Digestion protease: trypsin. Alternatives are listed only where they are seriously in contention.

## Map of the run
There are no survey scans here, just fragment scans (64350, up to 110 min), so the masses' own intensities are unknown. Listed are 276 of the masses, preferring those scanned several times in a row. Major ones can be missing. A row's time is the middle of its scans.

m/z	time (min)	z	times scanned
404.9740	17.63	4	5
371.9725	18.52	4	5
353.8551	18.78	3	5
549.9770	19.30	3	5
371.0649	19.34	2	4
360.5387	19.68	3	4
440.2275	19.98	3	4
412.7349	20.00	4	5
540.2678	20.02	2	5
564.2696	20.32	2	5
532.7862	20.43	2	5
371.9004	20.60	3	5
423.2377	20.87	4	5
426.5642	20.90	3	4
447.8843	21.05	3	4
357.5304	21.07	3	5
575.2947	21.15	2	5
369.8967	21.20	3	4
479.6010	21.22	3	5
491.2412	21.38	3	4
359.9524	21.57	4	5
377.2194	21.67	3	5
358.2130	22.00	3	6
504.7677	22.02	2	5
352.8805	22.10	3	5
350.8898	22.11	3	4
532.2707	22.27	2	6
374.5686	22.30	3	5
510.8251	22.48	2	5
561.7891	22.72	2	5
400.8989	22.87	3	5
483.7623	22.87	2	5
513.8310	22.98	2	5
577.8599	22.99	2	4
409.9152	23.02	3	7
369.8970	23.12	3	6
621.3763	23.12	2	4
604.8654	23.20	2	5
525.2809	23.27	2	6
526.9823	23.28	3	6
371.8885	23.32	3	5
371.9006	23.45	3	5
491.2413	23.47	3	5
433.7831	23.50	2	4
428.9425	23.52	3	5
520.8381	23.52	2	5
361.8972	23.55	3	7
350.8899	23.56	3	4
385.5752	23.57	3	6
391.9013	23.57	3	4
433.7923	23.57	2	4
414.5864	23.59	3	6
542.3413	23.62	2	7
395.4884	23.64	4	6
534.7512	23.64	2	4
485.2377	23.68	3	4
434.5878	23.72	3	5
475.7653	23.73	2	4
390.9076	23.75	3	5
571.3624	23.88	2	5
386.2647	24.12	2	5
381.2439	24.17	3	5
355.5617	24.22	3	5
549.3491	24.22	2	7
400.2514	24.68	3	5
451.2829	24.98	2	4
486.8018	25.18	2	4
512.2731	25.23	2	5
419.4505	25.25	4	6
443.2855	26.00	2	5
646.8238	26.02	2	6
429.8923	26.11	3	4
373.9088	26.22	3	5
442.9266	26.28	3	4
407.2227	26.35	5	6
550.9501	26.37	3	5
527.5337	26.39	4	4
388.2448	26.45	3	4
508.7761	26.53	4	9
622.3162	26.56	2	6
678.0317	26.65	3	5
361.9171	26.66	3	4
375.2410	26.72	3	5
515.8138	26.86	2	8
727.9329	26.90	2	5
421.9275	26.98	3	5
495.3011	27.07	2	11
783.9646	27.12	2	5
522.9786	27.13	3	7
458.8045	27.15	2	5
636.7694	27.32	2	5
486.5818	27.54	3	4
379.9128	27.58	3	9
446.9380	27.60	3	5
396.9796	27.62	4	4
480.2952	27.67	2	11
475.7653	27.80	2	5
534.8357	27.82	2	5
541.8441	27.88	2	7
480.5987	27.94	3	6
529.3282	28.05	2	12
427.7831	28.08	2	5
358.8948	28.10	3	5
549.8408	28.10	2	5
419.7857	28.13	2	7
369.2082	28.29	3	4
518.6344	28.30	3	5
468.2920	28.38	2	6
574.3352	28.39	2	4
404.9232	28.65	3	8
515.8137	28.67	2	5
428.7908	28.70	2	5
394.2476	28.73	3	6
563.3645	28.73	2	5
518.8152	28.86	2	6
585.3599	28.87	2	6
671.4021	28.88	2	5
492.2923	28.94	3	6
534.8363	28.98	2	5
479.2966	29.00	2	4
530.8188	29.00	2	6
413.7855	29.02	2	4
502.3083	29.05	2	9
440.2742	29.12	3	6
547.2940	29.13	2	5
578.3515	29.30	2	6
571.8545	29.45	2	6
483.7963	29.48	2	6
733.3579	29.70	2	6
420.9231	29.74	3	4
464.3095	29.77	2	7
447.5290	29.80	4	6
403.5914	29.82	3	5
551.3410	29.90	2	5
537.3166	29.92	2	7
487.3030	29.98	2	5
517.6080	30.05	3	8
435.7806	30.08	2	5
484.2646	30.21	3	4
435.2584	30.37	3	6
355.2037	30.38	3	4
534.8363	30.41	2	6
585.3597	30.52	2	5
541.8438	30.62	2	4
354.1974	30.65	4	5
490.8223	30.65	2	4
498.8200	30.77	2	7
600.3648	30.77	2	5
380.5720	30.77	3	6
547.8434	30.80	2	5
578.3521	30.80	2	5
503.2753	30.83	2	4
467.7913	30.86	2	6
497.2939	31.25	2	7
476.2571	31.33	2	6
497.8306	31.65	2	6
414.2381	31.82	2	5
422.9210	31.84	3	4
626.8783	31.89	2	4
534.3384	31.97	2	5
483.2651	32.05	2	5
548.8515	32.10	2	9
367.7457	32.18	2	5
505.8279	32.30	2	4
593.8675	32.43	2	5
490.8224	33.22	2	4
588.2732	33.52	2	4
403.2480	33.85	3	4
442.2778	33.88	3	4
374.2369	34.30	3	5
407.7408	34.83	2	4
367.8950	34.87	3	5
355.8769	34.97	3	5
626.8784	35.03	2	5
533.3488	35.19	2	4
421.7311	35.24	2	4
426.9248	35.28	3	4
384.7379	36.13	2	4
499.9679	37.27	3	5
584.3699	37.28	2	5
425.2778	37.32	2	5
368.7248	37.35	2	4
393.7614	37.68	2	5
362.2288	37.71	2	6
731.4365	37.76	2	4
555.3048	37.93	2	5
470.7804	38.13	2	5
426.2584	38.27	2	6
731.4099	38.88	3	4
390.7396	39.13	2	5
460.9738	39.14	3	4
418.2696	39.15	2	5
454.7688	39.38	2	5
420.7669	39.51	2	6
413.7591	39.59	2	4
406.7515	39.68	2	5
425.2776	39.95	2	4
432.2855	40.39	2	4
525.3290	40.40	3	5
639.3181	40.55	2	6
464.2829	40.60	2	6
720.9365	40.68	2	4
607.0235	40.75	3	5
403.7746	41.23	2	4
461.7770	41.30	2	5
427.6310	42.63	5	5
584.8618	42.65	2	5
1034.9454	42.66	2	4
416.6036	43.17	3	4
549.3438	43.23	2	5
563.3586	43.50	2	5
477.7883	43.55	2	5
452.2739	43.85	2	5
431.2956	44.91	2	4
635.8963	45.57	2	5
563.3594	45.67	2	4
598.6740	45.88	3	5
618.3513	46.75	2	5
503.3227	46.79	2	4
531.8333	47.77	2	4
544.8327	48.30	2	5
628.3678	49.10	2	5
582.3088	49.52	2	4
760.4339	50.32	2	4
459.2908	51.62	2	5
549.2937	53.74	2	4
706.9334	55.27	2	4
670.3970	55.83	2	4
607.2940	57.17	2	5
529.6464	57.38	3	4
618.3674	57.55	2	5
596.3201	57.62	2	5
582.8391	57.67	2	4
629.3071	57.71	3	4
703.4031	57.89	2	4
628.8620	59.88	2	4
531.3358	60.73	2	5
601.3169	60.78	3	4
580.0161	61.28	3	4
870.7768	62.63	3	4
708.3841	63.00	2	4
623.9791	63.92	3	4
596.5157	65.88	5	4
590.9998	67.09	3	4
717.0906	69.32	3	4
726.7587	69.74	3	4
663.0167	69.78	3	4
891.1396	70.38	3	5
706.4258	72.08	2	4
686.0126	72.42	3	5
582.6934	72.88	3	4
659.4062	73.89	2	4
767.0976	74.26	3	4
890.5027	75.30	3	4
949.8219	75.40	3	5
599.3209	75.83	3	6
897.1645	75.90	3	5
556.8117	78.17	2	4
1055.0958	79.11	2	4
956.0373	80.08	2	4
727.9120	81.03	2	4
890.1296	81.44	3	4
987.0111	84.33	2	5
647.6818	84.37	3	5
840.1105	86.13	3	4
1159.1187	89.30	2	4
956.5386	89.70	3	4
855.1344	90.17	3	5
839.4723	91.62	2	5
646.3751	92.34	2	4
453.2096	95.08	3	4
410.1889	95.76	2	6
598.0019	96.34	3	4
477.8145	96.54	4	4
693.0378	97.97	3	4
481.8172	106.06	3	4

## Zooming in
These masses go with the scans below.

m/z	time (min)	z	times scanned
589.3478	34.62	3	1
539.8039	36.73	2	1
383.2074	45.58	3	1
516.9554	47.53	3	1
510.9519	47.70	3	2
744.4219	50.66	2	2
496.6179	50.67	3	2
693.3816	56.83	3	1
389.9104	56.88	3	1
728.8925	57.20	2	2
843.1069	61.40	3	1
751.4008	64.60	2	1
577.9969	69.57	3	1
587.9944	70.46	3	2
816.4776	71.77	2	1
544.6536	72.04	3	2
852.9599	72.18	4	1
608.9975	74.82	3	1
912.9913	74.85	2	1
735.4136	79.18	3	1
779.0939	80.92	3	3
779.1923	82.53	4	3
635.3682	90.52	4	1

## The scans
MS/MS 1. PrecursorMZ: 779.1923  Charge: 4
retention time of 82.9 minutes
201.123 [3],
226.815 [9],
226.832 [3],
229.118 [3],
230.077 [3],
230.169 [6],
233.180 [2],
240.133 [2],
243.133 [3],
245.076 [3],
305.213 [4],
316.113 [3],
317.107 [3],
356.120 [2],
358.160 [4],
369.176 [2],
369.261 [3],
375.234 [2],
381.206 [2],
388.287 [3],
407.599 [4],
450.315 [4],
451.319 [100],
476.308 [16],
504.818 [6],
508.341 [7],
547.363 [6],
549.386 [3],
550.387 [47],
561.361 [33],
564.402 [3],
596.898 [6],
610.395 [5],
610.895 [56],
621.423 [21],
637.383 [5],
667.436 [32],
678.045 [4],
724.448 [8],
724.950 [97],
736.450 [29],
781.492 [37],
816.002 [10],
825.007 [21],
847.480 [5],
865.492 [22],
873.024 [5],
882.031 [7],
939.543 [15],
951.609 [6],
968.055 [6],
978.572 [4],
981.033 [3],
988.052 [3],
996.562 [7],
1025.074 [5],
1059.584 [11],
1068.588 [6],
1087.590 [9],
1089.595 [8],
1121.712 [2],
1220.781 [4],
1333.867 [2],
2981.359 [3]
Putative IDs: {"[TMTpro]-K[TMTpro]VDGLVLDLSNN[Deamidated]GGGSLEDAVK[TMTpro]": "98%"}
Fragment annotation: int(LS) at 201.12, int(LD) at 229.12, int(NN[Deamidated]) at 230.08, int(LE) at 243.13, int(ED) at 245.08, tag ion at 305.21, int(EDA) at 316.11, int(SNN[Deamidated]) at 317.11, int(LED) at 358.16, b1^2+ at 369.26, y1 at 451.32, b3^2+ at 476.31, b4^2+ at 504.82, y2 at 550.39, b5^2+ at 561.36, b6^2+ at 610.90, y3 at 621.42, b7^2+ at 667.44, b8^2+ at 724.95, y4 at 736.45, b9^2+ at 781.49, b10-H2O^2+ at 816.00, b10^2+ at 825.01, y5-H2O at 847.48, y5 at 865.49, b11-H2O^2+ at 873.02, b11^2+ at 882.03, b12^2+ at 939.54, b3 at 951.61, b13^2+ at 968.06, y6 at 978.57, b14-NH3^2+ at 988.05, b14^2+ at 996.56, b15^2+ at 1025.07, b16-H2O^2+ at 1059.58, b16^2+ at 1068.59, b5 at 1121.71, b6 at 1220.78, b7 at 1333.87

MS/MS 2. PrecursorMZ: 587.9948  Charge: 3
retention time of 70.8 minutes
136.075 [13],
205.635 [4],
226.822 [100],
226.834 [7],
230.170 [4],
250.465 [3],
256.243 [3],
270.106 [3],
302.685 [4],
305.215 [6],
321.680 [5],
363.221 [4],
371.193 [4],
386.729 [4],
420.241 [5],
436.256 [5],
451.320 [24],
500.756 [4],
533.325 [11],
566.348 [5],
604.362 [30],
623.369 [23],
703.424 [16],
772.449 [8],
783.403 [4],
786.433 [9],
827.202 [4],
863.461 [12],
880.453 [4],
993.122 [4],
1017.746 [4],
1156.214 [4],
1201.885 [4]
Putative IDs: {"[TMTpro]-DLAVC[Carbamidomethyl]IYGDK[TMTpro]": "99%"}
Fragment annotation: Imm-Y at 136.08, tag ion at 305.22, b1 at 420.24, y1 at 451.32, b2 at 533.33, y2 at 566.35, b3 at 604.36, y3 at 623.37, b4 at 703.42, y4 at 786.43, b5 at 863.46

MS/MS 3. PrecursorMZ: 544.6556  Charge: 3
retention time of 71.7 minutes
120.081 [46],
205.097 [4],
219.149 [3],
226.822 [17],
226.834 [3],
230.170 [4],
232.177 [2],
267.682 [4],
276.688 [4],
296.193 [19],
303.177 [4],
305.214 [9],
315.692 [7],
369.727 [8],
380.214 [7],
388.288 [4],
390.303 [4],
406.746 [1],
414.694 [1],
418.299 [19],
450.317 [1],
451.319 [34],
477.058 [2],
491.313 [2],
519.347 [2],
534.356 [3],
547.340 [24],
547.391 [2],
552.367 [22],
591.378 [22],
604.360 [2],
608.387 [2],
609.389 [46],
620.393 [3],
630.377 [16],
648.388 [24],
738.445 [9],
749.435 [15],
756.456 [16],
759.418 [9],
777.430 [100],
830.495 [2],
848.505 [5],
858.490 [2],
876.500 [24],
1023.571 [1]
Putative IDs: {"[TMTpro]-LETEVFGTK[TMTpro]": "99%"}
Fragment annotation: Imm-F at 120.08, int(FG) at 205.10, y2-H2O^2+ at 267.68, y2^2+ at 276.69, y3-H2O^2+ at 296.19, tag ion at 305.21, y4-H2O^2+ at 369.73, a1 at 390.30, b1 at 418.30, y1 at 451.32, a2 at 519.35, y2-H2O at 534.36, b2 at 547.34, y2 at 552.37, y3-H2O at 591.38, y3 at 609.39, a3 at 620.39, b3-H2O at 630.38, b3 at 648.39, y4-H2O at 738.45, a4 at 749.44, y4 at 756.46, b4-H2O at 759.42, b4 at 777.43, a5 at 848.51, b5-H2O at 858.49, b5 at 876.50, b6 at 1023.57

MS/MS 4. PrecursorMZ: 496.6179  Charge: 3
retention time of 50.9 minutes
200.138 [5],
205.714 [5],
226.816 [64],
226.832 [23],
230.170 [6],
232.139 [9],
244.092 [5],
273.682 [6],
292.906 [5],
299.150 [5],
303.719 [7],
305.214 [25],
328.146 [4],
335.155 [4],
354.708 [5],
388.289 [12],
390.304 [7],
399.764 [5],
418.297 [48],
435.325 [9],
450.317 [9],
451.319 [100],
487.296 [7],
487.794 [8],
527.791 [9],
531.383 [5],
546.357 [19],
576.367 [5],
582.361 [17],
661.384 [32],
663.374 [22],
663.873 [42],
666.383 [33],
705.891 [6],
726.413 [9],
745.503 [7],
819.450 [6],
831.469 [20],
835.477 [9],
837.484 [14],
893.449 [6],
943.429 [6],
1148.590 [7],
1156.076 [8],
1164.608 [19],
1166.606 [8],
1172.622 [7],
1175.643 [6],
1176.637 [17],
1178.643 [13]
Putative IDs: {"[TMTpro]-LQDTGSMK[TMTpro]": "99%"}
Fragment annotation: tag ion at 305.21, y4-H2O^2+ at 354.71, a1 at 390.30, b1 at 418.30, y1 at 451.32, b2 at 546.36, y2 at 582.36, b3 at 661.38, y4 at 726.41, b5 at 819.45

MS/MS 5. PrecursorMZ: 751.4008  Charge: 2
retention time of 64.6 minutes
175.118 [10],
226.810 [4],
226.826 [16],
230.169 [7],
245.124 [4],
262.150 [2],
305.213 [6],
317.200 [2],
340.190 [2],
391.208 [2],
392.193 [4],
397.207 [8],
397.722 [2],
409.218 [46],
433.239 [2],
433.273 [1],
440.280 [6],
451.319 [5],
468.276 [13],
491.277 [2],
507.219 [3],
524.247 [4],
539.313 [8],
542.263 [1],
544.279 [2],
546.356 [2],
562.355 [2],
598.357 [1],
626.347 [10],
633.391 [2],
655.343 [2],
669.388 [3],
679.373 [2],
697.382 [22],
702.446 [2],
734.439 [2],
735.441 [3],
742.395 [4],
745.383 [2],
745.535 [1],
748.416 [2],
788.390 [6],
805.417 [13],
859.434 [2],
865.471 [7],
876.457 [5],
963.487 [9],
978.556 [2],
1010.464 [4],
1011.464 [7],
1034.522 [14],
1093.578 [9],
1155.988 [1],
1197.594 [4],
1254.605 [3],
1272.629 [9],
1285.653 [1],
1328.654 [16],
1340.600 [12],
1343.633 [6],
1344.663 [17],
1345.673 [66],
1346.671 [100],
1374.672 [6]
Putative IDs: {"[TMTpro]-YASAPALDFSR": "99%"}
Fragment annotation: y1 at 175.12, y2-NH3 at 245.12, y2 at 262.15, tag ion at 305.21, y3-H2O at 391.21, y3-NH3 at 392.19, int(PALD) at 397.21, y3 at 409.22, a1 at 440.28, b1 at 468.28, y4-NH3 at 507.22, y4 at 524.25, b2 at 539.31, int(PALDF) at 544.28, b3 at 626.35, a4 at 669.39, b4-H2O at 679.37, b4 at 697.38, p-H2O^2+ at 742.40, y7-NH3 at 788.39, y7 at 805.42, y8-NH3 at 859.43, b6 at 865.47, y8 at 876.46, y9 at 963.49, b7 at 978.56, y10 at 1034.52, b8 at 1093.58

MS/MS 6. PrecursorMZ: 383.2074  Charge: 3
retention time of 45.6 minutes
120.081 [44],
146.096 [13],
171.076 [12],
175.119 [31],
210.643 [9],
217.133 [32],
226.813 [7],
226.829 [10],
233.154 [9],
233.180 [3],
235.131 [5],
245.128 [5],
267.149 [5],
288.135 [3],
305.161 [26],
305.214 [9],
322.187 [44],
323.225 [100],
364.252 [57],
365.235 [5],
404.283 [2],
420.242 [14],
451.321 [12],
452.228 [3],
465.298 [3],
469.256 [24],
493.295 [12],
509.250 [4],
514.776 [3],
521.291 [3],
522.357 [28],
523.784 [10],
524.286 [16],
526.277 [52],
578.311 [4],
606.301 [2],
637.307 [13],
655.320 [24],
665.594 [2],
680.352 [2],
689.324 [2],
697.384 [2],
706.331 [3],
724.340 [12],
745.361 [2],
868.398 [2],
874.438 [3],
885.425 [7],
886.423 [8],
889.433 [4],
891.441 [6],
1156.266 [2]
Putative IDs: {"[TMTpro]-TSEGFFR": "98%"}
Fragment annotation: Imm-F at 120.08, y1 at 175.12, y3^2+ at 235.13, y2-NH3 at 305.16, tag ion at 305.21, y2 at 322.19, y3-NH3 at 452.23, a2 at 465.30, y3 at 469.26, b2 at 493.30, y4-NH3 at 509.25, y4 at 526.28, y5-H2O at 637.31, y5 at 655.32, y6-H2O at 724.34

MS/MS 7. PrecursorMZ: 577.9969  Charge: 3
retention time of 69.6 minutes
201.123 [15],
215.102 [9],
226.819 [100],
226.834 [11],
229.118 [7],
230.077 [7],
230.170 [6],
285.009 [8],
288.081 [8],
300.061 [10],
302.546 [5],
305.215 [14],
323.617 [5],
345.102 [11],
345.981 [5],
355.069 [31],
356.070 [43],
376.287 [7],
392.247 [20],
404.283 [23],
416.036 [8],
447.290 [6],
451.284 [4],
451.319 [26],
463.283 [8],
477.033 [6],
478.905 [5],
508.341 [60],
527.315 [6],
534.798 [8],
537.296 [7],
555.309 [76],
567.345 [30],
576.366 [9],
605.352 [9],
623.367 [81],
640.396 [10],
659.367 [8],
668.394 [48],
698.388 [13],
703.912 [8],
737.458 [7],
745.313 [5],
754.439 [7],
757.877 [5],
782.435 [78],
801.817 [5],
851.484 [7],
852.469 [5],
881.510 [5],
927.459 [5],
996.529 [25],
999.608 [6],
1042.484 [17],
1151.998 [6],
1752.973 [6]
Putative IDs: {"[TMTpro]-SYLNVDIDGK[TMTpro]": "99%"}
Fragment annotation: int(DI-CO) at 201.12, int(VD) at 215.10, int(DI) at 229.12, tag ion at 305.22, b1 at 392.25, y1 at 451.32, y2 at 508.34, a2 at 527.32, b2-H2O at 537.30, b2 at 555.31, y3-H2O at 605.35, y3 at 623.37, a3 at 640.40, b3 at 668.39, a4 at 754.44, b4 at 782.44, y5 at 851.48, b5 at 881.51, b6 at 996.53

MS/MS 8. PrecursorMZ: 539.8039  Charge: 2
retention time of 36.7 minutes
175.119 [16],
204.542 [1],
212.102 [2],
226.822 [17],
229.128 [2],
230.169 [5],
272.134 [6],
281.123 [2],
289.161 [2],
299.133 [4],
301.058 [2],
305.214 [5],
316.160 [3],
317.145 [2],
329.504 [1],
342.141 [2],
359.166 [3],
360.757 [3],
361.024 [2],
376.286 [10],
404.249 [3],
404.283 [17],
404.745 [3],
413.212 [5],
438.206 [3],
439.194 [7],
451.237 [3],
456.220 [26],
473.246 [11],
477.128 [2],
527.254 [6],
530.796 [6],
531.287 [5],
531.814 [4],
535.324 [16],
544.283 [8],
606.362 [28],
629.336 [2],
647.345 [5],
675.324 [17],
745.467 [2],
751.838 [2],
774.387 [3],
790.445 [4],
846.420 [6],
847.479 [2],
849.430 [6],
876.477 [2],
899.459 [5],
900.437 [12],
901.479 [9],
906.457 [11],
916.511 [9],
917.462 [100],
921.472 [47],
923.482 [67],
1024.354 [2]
Putative IDs: {"[TMTpro]-VMAPSNR": "99%"}
Fragment annotation: y1 at 175.12, y2-NH3 at 272.13, int(PSN-H2O) at 281.12, y2 at 289.16, int(PSN) at 299.13, tag ion at 305.21, y3-NH3 at 359.17, a1 at 376.29, b1 at 404.28, y4-NH3 at 456.22, y4 at 473.25, y5-NH3 at 527.25, p-H2O^2+ at 530.80, p-NH3^2+ at 531.29, b2 at 535.32, y5 at 544.28, b3 at 606.36, y6 at 675.32, b5 at 790.45

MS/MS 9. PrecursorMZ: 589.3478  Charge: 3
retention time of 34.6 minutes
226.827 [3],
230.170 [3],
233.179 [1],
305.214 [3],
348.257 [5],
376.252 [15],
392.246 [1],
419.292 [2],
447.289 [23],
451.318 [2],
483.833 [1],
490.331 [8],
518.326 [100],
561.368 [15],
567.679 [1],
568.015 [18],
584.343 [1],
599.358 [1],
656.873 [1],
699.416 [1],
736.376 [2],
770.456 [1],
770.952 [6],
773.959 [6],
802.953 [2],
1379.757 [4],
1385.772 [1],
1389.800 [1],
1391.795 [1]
Putative IDs: {"[TMTpro]-SSAADM[Oxidation]K[TMTpro]K[TMTpro]": "90%"}
Fragment annotation: tag ion at 305.21, b1 at 392.25, y1 at 451.32, p-CH4SO^3+ at 568.02, b5 at 736.38

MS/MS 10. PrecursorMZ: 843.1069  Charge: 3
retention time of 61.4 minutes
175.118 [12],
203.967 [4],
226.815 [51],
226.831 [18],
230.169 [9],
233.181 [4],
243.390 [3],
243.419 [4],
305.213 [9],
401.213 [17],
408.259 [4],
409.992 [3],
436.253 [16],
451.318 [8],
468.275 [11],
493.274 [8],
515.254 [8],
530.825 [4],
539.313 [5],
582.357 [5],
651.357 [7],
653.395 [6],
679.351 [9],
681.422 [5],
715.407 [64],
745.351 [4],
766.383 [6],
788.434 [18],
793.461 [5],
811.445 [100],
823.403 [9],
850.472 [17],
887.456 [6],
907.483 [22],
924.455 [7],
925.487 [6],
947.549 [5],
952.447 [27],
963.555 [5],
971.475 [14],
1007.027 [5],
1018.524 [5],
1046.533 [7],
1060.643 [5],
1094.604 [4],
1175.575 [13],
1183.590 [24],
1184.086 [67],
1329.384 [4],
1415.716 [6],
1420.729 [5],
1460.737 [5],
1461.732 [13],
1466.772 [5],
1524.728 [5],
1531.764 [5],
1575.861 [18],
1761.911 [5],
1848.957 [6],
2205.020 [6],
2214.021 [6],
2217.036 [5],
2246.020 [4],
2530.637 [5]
Putative IDs: {"[TMTpro]-MGWSGEPTTSELK[TMTpro]NPER": "99%"}
Fragment annotation: y1 at 175.12, tag ion at 305.21, y3 at 401.21, a1 at 408.26, b1 at 436.25, b2 at 493.27, y4 at 515.25, y6^2+ at 530.83, a3 at 651.36, b3 at 679.35, b4 at 766.38, y11^2+ at 788.43, b5 at 823.40, a6 at 924.46, y5 at 947.55, b6 at 952.45, b13^2+ at 1007.03, y16^2+ at 1046.53, y6 at 1060.64, y11 at 1575.86, y13 at 1761.91, y14 at 1848.96

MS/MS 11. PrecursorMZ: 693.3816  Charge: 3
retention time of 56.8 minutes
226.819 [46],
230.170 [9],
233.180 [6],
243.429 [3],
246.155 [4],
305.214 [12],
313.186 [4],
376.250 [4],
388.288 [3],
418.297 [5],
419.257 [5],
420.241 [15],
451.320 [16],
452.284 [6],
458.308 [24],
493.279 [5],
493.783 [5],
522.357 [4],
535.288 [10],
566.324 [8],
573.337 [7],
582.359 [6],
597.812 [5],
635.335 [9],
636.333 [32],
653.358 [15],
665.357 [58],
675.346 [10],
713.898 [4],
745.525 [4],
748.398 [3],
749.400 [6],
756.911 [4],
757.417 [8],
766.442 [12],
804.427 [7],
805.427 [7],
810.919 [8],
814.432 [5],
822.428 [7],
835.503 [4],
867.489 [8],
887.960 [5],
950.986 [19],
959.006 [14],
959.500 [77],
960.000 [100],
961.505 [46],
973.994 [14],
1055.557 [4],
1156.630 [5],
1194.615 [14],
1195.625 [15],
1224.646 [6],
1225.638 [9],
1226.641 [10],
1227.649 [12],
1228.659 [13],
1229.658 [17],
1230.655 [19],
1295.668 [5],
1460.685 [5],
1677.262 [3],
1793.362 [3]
Putative IDs: {"[TMTpro]-FNSLTPEQQRDVIAR": "99%"}
Fragment annotation: y2 at 246.16, tag ion at 305.21, y7-H2O^2+ at 420.24, b1 at 452.28, y4 at 458.31, y8^2+ at 493.28, y8^2+ isotope at 493.78, b2 at 566.32, y5 at 573.34, y10-NH3^2+ at 597.81, b3-NH3 at 636.33, b3 at 653.36, y13-NH3^2+ at 748.40, y13^2+ at 756.91, y13^2+ isotope at 757.42, b4 at 766.44, y14-NH3^2+ at 805.43, b11^2+ at 810.92, b5 at 867.49, y10-NH3 at 1194.62, y10-NH3 isotope at 1195.63, y11-NH3 at 1295.67

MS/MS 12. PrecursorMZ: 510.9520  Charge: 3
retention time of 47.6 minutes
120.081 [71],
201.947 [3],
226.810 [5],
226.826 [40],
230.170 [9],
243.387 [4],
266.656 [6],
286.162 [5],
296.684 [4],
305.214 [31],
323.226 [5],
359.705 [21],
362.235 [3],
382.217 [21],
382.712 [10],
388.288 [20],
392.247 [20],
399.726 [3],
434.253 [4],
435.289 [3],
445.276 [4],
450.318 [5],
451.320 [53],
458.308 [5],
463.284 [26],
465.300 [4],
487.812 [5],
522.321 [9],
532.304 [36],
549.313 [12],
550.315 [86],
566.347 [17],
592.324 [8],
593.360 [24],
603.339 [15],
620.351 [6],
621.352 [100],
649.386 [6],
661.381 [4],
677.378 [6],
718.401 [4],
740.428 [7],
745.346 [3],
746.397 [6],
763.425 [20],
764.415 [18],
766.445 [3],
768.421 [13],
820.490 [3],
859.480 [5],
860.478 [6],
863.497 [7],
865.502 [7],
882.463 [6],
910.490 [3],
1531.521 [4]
Putative IDs: {"[TMTpro]-SASAFNT[Dehydrated]DK[TMTpro]": "90%"}
Fragment annotation: Imm-F at 120.08, tag ion at 305.21, y4^2+ at 382.22, b1 at 392.25, a2 at 435.29, b2-H2O at 445.28, y1 at 451.32, b2 at 463.28, a3 at 522.32, b3-H2O at 532.30, b3 at 550.32, y2 at 566.35, a4 at 593.36, b4-H2O at 603.34, b4 at 621.35, y3 at 649.39, a5 at 740.43, y4-NH3 at 746.40, y4 at 763.43, b5 at 768.42, b6 at 882.46, y5 at 910.49

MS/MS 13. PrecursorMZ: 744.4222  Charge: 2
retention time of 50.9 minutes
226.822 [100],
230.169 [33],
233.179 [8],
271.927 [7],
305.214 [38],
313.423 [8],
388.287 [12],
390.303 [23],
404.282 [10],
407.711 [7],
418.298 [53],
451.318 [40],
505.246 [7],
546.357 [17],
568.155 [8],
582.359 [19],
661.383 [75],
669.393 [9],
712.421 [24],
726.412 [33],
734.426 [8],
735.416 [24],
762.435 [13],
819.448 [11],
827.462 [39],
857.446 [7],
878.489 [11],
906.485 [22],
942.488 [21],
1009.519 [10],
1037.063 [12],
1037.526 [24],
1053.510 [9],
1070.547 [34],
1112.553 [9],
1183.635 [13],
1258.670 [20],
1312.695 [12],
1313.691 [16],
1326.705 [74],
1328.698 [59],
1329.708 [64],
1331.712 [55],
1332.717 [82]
The same neutral mass as scan 4, at another charge and at about the same time. Recurring here: that scan's b1, b2, b3, b5, y1, y2 and y4.
Putative IDs: {"[TMTpro]-LQDTGSMK[TMTpro]": "99%"}
Fragment annotation: tag ion at 305.21, a1 at 390.30, b1 at 418.30, y1 at 451.32, b2 at 546.36, y2 at 582.36, b3 at 661.38, y3 at 669.39, y4 at 726.41, p-H2O^2+ at 735.42, b4 at 762.44, b5 at 819.45, y5 at 827.46, a6 at 878.49, b6 at 906.49, y6 at 942.49, b7 at 1037.53, y7-NH3 at 1053.51, y7 at 1070.55

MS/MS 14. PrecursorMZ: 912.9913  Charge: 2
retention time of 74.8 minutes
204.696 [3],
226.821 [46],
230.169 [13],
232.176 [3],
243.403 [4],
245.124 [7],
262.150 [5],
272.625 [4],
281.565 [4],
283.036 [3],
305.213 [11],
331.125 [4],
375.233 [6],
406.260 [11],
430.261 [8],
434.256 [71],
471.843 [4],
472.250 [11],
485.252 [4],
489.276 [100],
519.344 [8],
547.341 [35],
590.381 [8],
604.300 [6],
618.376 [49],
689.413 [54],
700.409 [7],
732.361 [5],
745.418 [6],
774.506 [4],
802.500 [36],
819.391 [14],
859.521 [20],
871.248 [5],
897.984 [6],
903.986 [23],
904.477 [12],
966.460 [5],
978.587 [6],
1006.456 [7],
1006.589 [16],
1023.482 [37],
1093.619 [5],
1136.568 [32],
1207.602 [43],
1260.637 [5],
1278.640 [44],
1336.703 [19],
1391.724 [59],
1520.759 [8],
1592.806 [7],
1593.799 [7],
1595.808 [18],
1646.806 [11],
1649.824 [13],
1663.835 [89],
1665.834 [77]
Putative IDs: {"[TMTpro]-ELAALGFSQDNLSR": "99%"}
Fragment annotation: y2-NH3 at 245.12, y2 at 262.15, tag ion at 305.21, int(SQD) at 331.13, y3 at 375.23, a1 at 406.26, b1 at 434.26, y4-NH3 at 472.25, y4 at 489.28, a2 at 519.34, b2 at 547.34, a3 at 590.38, y5 at 604.30, b3 at 618.38, b4 at 689.41, y6 at 732.36, a5 at 774.51, b5 at 802.50, y7 at 819.39, b6 at 859.52, p-H2O^2+ at 903.99, p-NH3^2+ at 904.48, y8 at 966.46, a7 at 978.59, y9-NH3 at 1006.46, b7 at 1006.59, y9 at 1023.48, b8 at 1093.62, y10 at 1136.57, y11 at 1207.60, y12-H2O at 1260.64, y12 at 1278.64, b10 at 1336.70, y13 at 1391.72

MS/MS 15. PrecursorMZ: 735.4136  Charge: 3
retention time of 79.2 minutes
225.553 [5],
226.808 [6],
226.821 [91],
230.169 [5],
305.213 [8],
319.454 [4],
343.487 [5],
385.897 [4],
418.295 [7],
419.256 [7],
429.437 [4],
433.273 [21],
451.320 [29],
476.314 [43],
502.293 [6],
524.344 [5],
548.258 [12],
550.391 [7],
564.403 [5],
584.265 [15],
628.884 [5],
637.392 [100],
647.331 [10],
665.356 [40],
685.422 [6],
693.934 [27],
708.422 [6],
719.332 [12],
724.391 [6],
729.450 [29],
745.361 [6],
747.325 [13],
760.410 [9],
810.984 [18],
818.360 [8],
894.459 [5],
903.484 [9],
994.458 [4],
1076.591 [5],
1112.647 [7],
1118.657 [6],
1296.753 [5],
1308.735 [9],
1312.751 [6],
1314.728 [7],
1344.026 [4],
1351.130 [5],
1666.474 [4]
Putative IDs: {"[TMTpro]-QC[Trioxidation]YALPERLDLVK[TMTpro]": "90%"}
Fragment annotation: tag ion at 305.21, b1 at 433.27, y1 at 451.32, y6^2+ at 524.34, y2 at 550.39, b2 at 584.27, y8-NH3^2+ at 628.88, y8^2+ at 637.39, y9-NH3^2+ at 685.42, y9^2+ at 693.93, a3 at 719.33, y10^2+ at 729.45, b3 at 747.33, y11^2+ at 810.98, b4 at 818.36

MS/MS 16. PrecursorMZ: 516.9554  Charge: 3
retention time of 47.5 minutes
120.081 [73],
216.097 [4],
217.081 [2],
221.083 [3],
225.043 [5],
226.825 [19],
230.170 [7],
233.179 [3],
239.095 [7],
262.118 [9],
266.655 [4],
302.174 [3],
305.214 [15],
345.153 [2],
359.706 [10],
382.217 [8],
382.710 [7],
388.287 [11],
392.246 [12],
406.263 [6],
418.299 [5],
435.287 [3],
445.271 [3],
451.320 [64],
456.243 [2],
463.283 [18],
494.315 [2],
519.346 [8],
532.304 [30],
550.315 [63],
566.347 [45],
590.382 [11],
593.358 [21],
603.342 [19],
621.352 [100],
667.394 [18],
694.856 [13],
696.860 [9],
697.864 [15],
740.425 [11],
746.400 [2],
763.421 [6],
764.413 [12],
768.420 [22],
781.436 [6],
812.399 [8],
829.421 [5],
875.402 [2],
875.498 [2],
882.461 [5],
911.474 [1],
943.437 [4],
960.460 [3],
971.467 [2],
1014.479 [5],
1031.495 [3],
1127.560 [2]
Against scan 12, this peptide measures about 18.01 Da heavier. Recurring here: scan 12's b1, b2, b3, b4, b5, b6, y1 and y2. Moved by the same mass: that scan's y3 to 667.39, y4 to 781.44.
Putative IDs: {"[TMTpro]-SASAFNTDK[TMTpro]": "99%"}
Fragment annotation: Imm-F at 120.08, int(NT) at 216.10, int(TD) at 217.08, int(FN) at 262.12, tag ion at 305.21, y4-H2O^2+ at 382.22, y4-NH3^2+ at 382.71, b1 at 392.25, a2 at 435.29, b2-H2O at 445.27, y1 at 451.32, y5-NH3^2+ at 456.24, b2 at 463.28, b3-H2O at 532.30, b3 at 550.32, y2 at 566.35, a4 at 593.36, b4-H2O at 603.34, b4 at 621.35, y3 at 667.39, a5 at 740.43, y4-H2O at 763.42, y4-NH3 at 764.41, b5 at 768.42, y4 at 781.44, b6 at 882.46, y5-NH3 at 911.47

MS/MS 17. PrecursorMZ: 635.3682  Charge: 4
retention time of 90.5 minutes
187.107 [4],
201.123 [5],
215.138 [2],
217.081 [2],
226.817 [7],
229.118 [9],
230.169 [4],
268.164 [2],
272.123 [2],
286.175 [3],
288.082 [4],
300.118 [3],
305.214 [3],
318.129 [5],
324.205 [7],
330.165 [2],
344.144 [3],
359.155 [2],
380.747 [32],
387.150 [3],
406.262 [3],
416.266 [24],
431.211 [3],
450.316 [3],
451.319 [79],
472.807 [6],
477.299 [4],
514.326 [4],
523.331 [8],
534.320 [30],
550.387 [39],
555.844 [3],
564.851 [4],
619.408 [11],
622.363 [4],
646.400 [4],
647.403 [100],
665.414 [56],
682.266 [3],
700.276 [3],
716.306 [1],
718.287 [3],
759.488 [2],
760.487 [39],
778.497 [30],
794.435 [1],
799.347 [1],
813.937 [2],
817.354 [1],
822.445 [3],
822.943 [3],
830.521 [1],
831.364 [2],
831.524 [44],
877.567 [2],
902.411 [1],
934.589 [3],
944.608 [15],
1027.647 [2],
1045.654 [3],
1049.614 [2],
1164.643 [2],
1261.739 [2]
Putative IDs: {"[TMTpro]-TAGIIALTTDLDDGVIDVK[TMTpro]": "99%"}
Fragment annotation: int(DL-CO) at 201.12, int(LT) at 215.14, int(TD) at 217.08, int(DL) at 229.12, int(ALT-H2O) at 268.16, int(DGV) at 272.12, int(ALT) at 286.18, int(DDG) at 288.08, int(TTD-H2O) at 300.12, tag ion at 305.21, int(TTD) at 318.13, y3-H2O^2+ at 324.21, int(TDL) at 330.17, int(DLD) at 344.14, y4-H2O^2+ at 380.75, int(DDGV) at 387.15, b1 at 406.26, int(LTTD) at 431.21, y1 at 451.32, b2 at 477.30, b3 at 534.32, y2 at 550.39, a4 at 619.41, b4 at 647.40, y3 at 665.41, b5 at 760.49, y4 at 778.50, b6 at 831.52, y5 at 877.57, y6 at 934.59, b7 at 944.61, b8-H2O at 1027.65, b8 at 1045.65, y7 at 1049.61, y8 at 1164.64, b10 at 1261.74

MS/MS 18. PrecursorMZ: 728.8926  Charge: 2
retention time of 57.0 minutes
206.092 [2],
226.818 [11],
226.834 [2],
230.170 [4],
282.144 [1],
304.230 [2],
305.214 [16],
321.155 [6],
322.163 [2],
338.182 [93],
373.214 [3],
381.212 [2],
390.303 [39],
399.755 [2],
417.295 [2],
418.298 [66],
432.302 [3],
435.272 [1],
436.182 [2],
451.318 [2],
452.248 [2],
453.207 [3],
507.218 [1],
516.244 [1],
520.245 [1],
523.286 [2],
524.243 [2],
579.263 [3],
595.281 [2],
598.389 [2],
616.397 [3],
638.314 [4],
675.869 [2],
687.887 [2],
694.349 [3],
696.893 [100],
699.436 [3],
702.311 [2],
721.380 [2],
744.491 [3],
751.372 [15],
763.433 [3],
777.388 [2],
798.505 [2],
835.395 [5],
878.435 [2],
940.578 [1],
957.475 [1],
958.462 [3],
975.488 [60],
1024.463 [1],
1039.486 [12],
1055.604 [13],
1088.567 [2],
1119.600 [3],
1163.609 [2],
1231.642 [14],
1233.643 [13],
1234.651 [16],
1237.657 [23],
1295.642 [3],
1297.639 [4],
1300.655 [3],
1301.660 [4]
Putative IDs: {"[TMTpro]-IPTM[Oxidation]VAADYR": "99%"}
Fragment annotation: tag ion at 305.21, y2-NH3 at 321.16, y2 at 338.18, a1 at 390.30, b1 at 418.30, y3-NH3 at 436.18, y3 at 453.21, y4-NH3 at 507.22, int(PTM[Oxidation]VA) at 516.24, y9^2+ at 520.25, y4 at 524.24, y5 at 595.28, b3-H2O at 598.39, b3 at 616.40, y6 at 694.35, p-CH4SO^2+ at 696.89, b4-CH4SO at 699.44, b4 at 763.43, y7-CH4SO at 777.39, b5-CH4SO at 798.51, y8-CH4SO at 878.44, b7-CH4SO at 940.58, y9-CH4SO at 975.49, y9 at 1039.49, b8-CH4SO at 1055.60, b8 at 1119.60

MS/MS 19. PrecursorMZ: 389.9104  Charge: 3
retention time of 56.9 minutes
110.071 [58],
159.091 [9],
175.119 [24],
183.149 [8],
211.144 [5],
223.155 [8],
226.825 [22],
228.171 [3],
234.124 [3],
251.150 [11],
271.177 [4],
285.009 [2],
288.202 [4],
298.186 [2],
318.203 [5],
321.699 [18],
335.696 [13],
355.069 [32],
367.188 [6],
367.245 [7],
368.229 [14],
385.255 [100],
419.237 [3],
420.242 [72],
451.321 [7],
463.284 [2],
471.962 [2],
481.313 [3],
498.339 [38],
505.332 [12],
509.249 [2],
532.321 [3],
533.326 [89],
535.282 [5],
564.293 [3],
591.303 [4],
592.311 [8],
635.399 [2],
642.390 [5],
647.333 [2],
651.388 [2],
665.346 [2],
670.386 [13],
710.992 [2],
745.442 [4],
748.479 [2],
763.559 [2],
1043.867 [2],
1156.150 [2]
Putative IDs: {"[TMTpro]-DLHIPIR": "99%"}
Fragment annotation: Imm-H at 110.07, y1 at 175.12, int(IP-CO) at 183.15, int(IP) at 211.14, int(LH-CO) at 223.16, int(LH) at 251.15, y2-NH3 at 271.18, y2 at 288.20, y5^2+ at 318.20, b3^2+ at 335.70, y3-H2O at 367.25, y3-NH3 at 368.23, y3 at 385.26, b1 at 420.24, y4-NH3 at 481.31, y4 at 498.34, a2 at 505.33, b2 at 533.33, y5 at 635.40, a3 at 642.39, b3 at 670.39, y6 at 748.48

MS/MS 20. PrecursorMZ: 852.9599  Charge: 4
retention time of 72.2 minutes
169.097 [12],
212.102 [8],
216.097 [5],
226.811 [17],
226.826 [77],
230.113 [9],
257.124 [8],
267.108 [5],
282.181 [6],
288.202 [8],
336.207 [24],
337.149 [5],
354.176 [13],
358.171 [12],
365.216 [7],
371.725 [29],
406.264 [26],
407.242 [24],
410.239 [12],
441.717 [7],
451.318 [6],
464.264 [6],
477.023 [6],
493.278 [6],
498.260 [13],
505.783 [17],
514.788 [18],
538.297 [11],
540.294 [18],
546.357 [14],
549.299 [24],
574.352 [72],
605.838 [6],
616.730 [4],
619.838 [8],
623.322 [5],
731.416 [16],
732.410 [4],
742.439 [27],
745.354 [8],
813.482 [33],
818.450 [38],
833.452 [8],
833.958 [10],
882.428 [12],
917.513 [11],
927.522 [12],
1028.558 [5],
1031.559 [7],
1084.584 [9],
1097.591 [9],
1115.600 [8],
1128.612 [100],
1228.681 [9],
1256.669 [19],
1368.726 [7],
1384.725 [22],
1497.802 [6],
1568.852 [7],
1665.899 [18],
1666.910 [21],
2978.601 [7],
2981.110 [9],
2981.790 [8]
Putative IDs: {"[TMTpro]-TPAPAANTSISATQQPAIQQPNVSGTVWIR": "99%"}
Fragment annotation: int(PA) at 169.10, int(PN) at 212.10, int(NT) at 216.10, int(TQ) at 230.11, int(QQ) at 257.12, int(PAI) at 282.18, y2 at 288.20, int(QQP) at 354.18, int(TQQ) at 358.17, b1 at 406.26, int(QPAI) at 410.24, int(PAIQQ) at 538.30, a3 at 546.36, b3 at 574.35, y11-H2O^2+ at 619.84, y6 at 731.42, b5 at 742.44, b6 at 813.48, y7 at 818.45, y15^2+ at 833.45, y15^2+ isotope at 833.96, y8 at 917.51, b7 at 927.52, b8 at 1028.56, y9 at 1031.56, b9-H2O at 1097.59, b9 at 1115.60, y10 at 1128.61, b10 at 1228.68, y11 at 1256.67, b12-H2O at 1368.73, y12 at 1384.73, y13 at 1497.80, y14 at 1568.85, y15 at 1665.90, y15 isotope at 1666.91

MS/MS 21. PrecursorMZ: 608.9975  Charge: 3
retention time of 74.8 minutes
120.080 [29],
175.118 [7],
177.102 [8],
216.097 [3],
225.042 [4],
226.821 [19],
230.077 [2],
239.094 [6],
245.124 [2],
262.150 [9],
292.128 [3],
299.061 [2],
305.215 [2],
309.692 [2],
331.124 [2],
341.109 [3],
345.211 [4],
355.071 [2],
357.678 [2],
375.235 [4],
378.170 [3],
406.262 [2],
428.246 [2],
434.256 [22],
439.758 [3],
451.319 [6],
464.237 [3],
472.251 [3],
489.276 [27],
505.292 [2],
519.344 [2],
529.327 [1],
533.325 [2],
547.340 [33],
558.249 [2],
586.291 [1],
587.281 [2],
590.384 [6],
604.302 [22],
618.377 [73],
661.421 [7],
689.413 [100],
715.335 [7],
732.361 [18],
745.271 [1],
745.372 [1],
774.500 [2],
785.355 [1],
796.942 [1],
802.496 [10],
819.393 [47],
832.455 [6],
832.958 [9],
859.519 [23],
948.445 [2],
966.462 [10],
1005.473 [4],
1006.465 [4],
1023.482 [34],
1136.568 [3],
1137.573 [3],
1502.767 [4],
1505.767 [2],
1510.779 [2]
The same neutral mass as scan 14, at another charge and at about the same time. Shared peaks include that scan's y3, y4, y5, y6, y7, y8, y9 and y10.
Putative IDs: {"[TMTpro]-ELAALGFSQDNLSR": "99%"}
Fragment annotation: Imm-F at 120.08, y1 at 175.12, int(SQ) at 216.10, int(DN) at 230.08, y2-NH3 at 245.12, y2 at 262.15, int(GFS) at 292.13, tag ion at 305.22, int(SQD) at 331.12, y6-H2O^2+ at 357.68, y3 at 375.24, a1 at 406.26, b1 at 434.26, y4-NH3 at 472.25, y4 at 489.28, a2 at 519.34, b2-H2O at 529.33, b2 at 547.34, y5-H2O at 586.29, y5-NH3 at 587.28, a3 at 590.38, y5 at 604.30, b3 at 618.38, a4 at 661.42, b4 at 689.41, y6-NH3 at 715.34, y6 at 732.36, a5 at 774.50, b5 at 802.50, y7 at 819.39, b6 at 859.52, y8-H2O at 948.45, y8 at 966.46, y9-H2O at 1005.47, y9-NH3 at 1006.47, y9 at 1023.48, y10 at 1136.57, y10 isotope at 1137.57

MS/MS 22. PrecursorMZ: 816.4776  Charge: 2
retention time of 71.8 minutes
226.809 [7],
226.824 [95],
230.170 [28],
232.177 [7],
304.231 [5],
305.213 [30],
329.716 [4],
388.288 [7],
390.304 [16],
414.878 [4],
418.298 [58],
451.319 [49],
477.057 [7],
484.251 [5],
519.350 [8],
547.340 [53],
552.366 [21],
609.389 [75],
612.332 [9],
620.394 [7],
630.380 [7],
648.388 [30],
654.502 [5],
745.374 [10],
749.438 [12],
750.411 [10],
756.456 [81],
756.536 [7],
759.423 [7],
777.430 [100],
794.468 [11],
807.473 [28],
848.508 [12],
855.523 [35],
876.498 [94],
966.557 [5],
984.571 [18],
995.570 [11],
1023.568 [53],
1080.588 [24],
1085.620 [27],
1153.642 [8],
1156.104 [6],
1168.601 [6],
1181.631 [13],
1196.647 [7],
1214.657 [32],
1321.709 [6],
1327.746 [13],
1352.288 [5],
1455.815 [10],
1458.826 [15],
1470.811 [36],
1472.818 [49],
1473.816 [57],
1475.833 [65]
Same neutral mass as scan 3, at another charge and at about the same time. Recurring here: scan 3's b3, b4, b5, b6, y1, y2, y3 and y4.
Putative IDs: {"[TMTpro]-LETEVFGTK[TMTpro]": "99%"}
Fragment annotation: tag ion at 305.21, a1 at 390.30, b1 at 418.30, y1 at 451.32, a2 at 519.35, b2 at 547.34, y2 at 552.37, y3 at 609.39, a3 at 620.39, b3-H2O at 630.38, b3 at 648.39, a4 at 749.44, y4 at 756.46, b4-H2O at 759.42, b4 at 777.43, p-H2O^2+ at 807.47, a5 at 848.51, y5 at 855.52, b5 at 876.50, y6-H2O at 966.56, y6 at 984.57, a6 at 995.57, b6 at 1023.57, b7 at 1080.59, y7 at 1085.62, a8 at 1153.64, b8 at 1181.63, y8-H2O at 1196.65, y8 at 1214.66

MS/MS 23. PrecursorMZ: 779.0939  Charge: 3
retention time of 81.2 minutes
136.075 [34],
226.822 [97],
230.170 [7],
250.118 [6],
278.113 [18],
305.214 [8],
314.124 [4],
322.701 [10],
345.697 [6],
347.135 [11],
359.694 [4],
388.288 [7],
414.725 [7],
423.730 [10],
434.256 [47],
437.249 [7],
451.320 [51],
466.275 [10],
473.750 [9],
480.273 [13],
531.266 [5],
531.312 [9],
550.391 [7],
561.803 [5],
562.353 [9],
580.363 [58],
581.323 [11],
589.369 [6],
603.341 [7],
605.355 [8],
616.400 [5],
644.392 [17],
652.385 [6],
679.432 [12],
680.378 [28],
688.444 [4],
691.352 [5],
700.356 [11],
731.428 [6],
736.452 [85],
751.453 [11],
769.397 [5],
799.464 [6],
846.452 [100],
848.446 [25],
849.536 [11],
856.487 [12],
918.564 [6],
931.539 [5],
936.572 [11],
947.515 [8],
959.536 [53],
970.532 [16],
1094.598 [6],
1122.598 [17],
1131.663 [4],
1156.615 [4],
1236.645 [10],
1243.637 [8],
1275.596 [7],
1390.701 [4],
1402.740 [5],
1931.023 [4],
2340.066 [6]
Putative IDs: {"[TMTpro]-EPISDIYNYSIGVEK[TMTpro]": "99%"}
Fragment annotation: Imm-Y at 136.08, int(YN-CO) at 250.12, int(YN) at 278.11, tag ion at 305.21, b1 at 434.26, y1 at 451.32, b2 at 531.31, y2-H2O at 562.35, y2 at 580.36, a3 at 616.40, b3 at 644.39, y3 at 679.43, b4 at 731.43, y4 at 736.45, b5 at 846.45, y5 at 849.54, y6-H2O at 918.56, a6 at 931.54, y6 at 936.57, b6 at 959.54, a7 at 1094.60, b7 at 1122.60, b8 at 1236.65

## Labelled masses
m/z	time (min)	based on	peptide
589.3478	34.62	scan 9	[TMTpro]-SSAADM[Oxidation]K[TMTpro]K[TMTpro]
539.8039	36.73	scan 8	[TMTpro]-VMAPSNR
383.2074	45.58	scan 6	[TMTpro]-TSEGFFR
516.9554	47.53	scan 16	[TMTpro]-SASAFNTDK[TMTpro]
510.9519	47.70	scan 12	[TMTpro]-SASAFNT[Dehydrated]DK[TMTpro]
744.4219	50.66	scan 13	[TMTpro]-LQDTGSMK[TMTpro]
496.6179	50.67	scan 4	[TMTpro]-LQDTGSMK[TMTpro]
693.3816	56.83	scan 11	[TMTpro]-FNSLTPEQQRDVIAR
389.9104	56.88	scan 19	[TMTpro]-DLHIPIR
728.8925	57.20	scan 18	[TMTpro]-IPTM[Oxidation]VAADYR
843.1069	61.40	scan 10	[TMTpro]-MGWSGEPTTSELK[TMTpro]NPER
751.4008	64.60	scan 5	[TMTpro]-YASAPALDFSR
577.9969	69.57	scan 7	[TMTpro]-SYLNVDIDGK[TMTpro]
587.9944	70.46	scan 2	[TMTpro]-DLAVC[Carbamidomethyl]IYGDK[TMTpro]
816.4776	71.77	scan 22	[TMTpro]-LETEVFGTK[TMTpro]
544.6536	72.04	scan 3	[TMTpro]-LETEVFGTK[TMTpro]
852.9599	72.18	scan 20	[TMTpro]-TPAPAANTSISATQQPAIQQPNVSGTVWIR
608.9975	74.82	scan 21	[TMTpro]-ELAALGFSQDNLSR
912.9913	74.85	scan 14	[TMTpro]-ELAALGFSQDNLSR
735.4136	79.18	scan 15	[TMTpro]-QC[Trioxidation]YALPERLDLVK[TMTpro]
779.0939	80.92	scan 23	[TMTpro]-EPISDIYNYSIGVEK[TMTpro]
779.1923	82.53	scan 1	[TMTpro]-K[TMTpro]VDGLVLDLSNN[Deamidated]GGGSLEDAVK[TMTpro]
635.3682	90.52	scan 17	[TMTpro]-TAGIIALTTDLDDGVIDVK[TMTpro]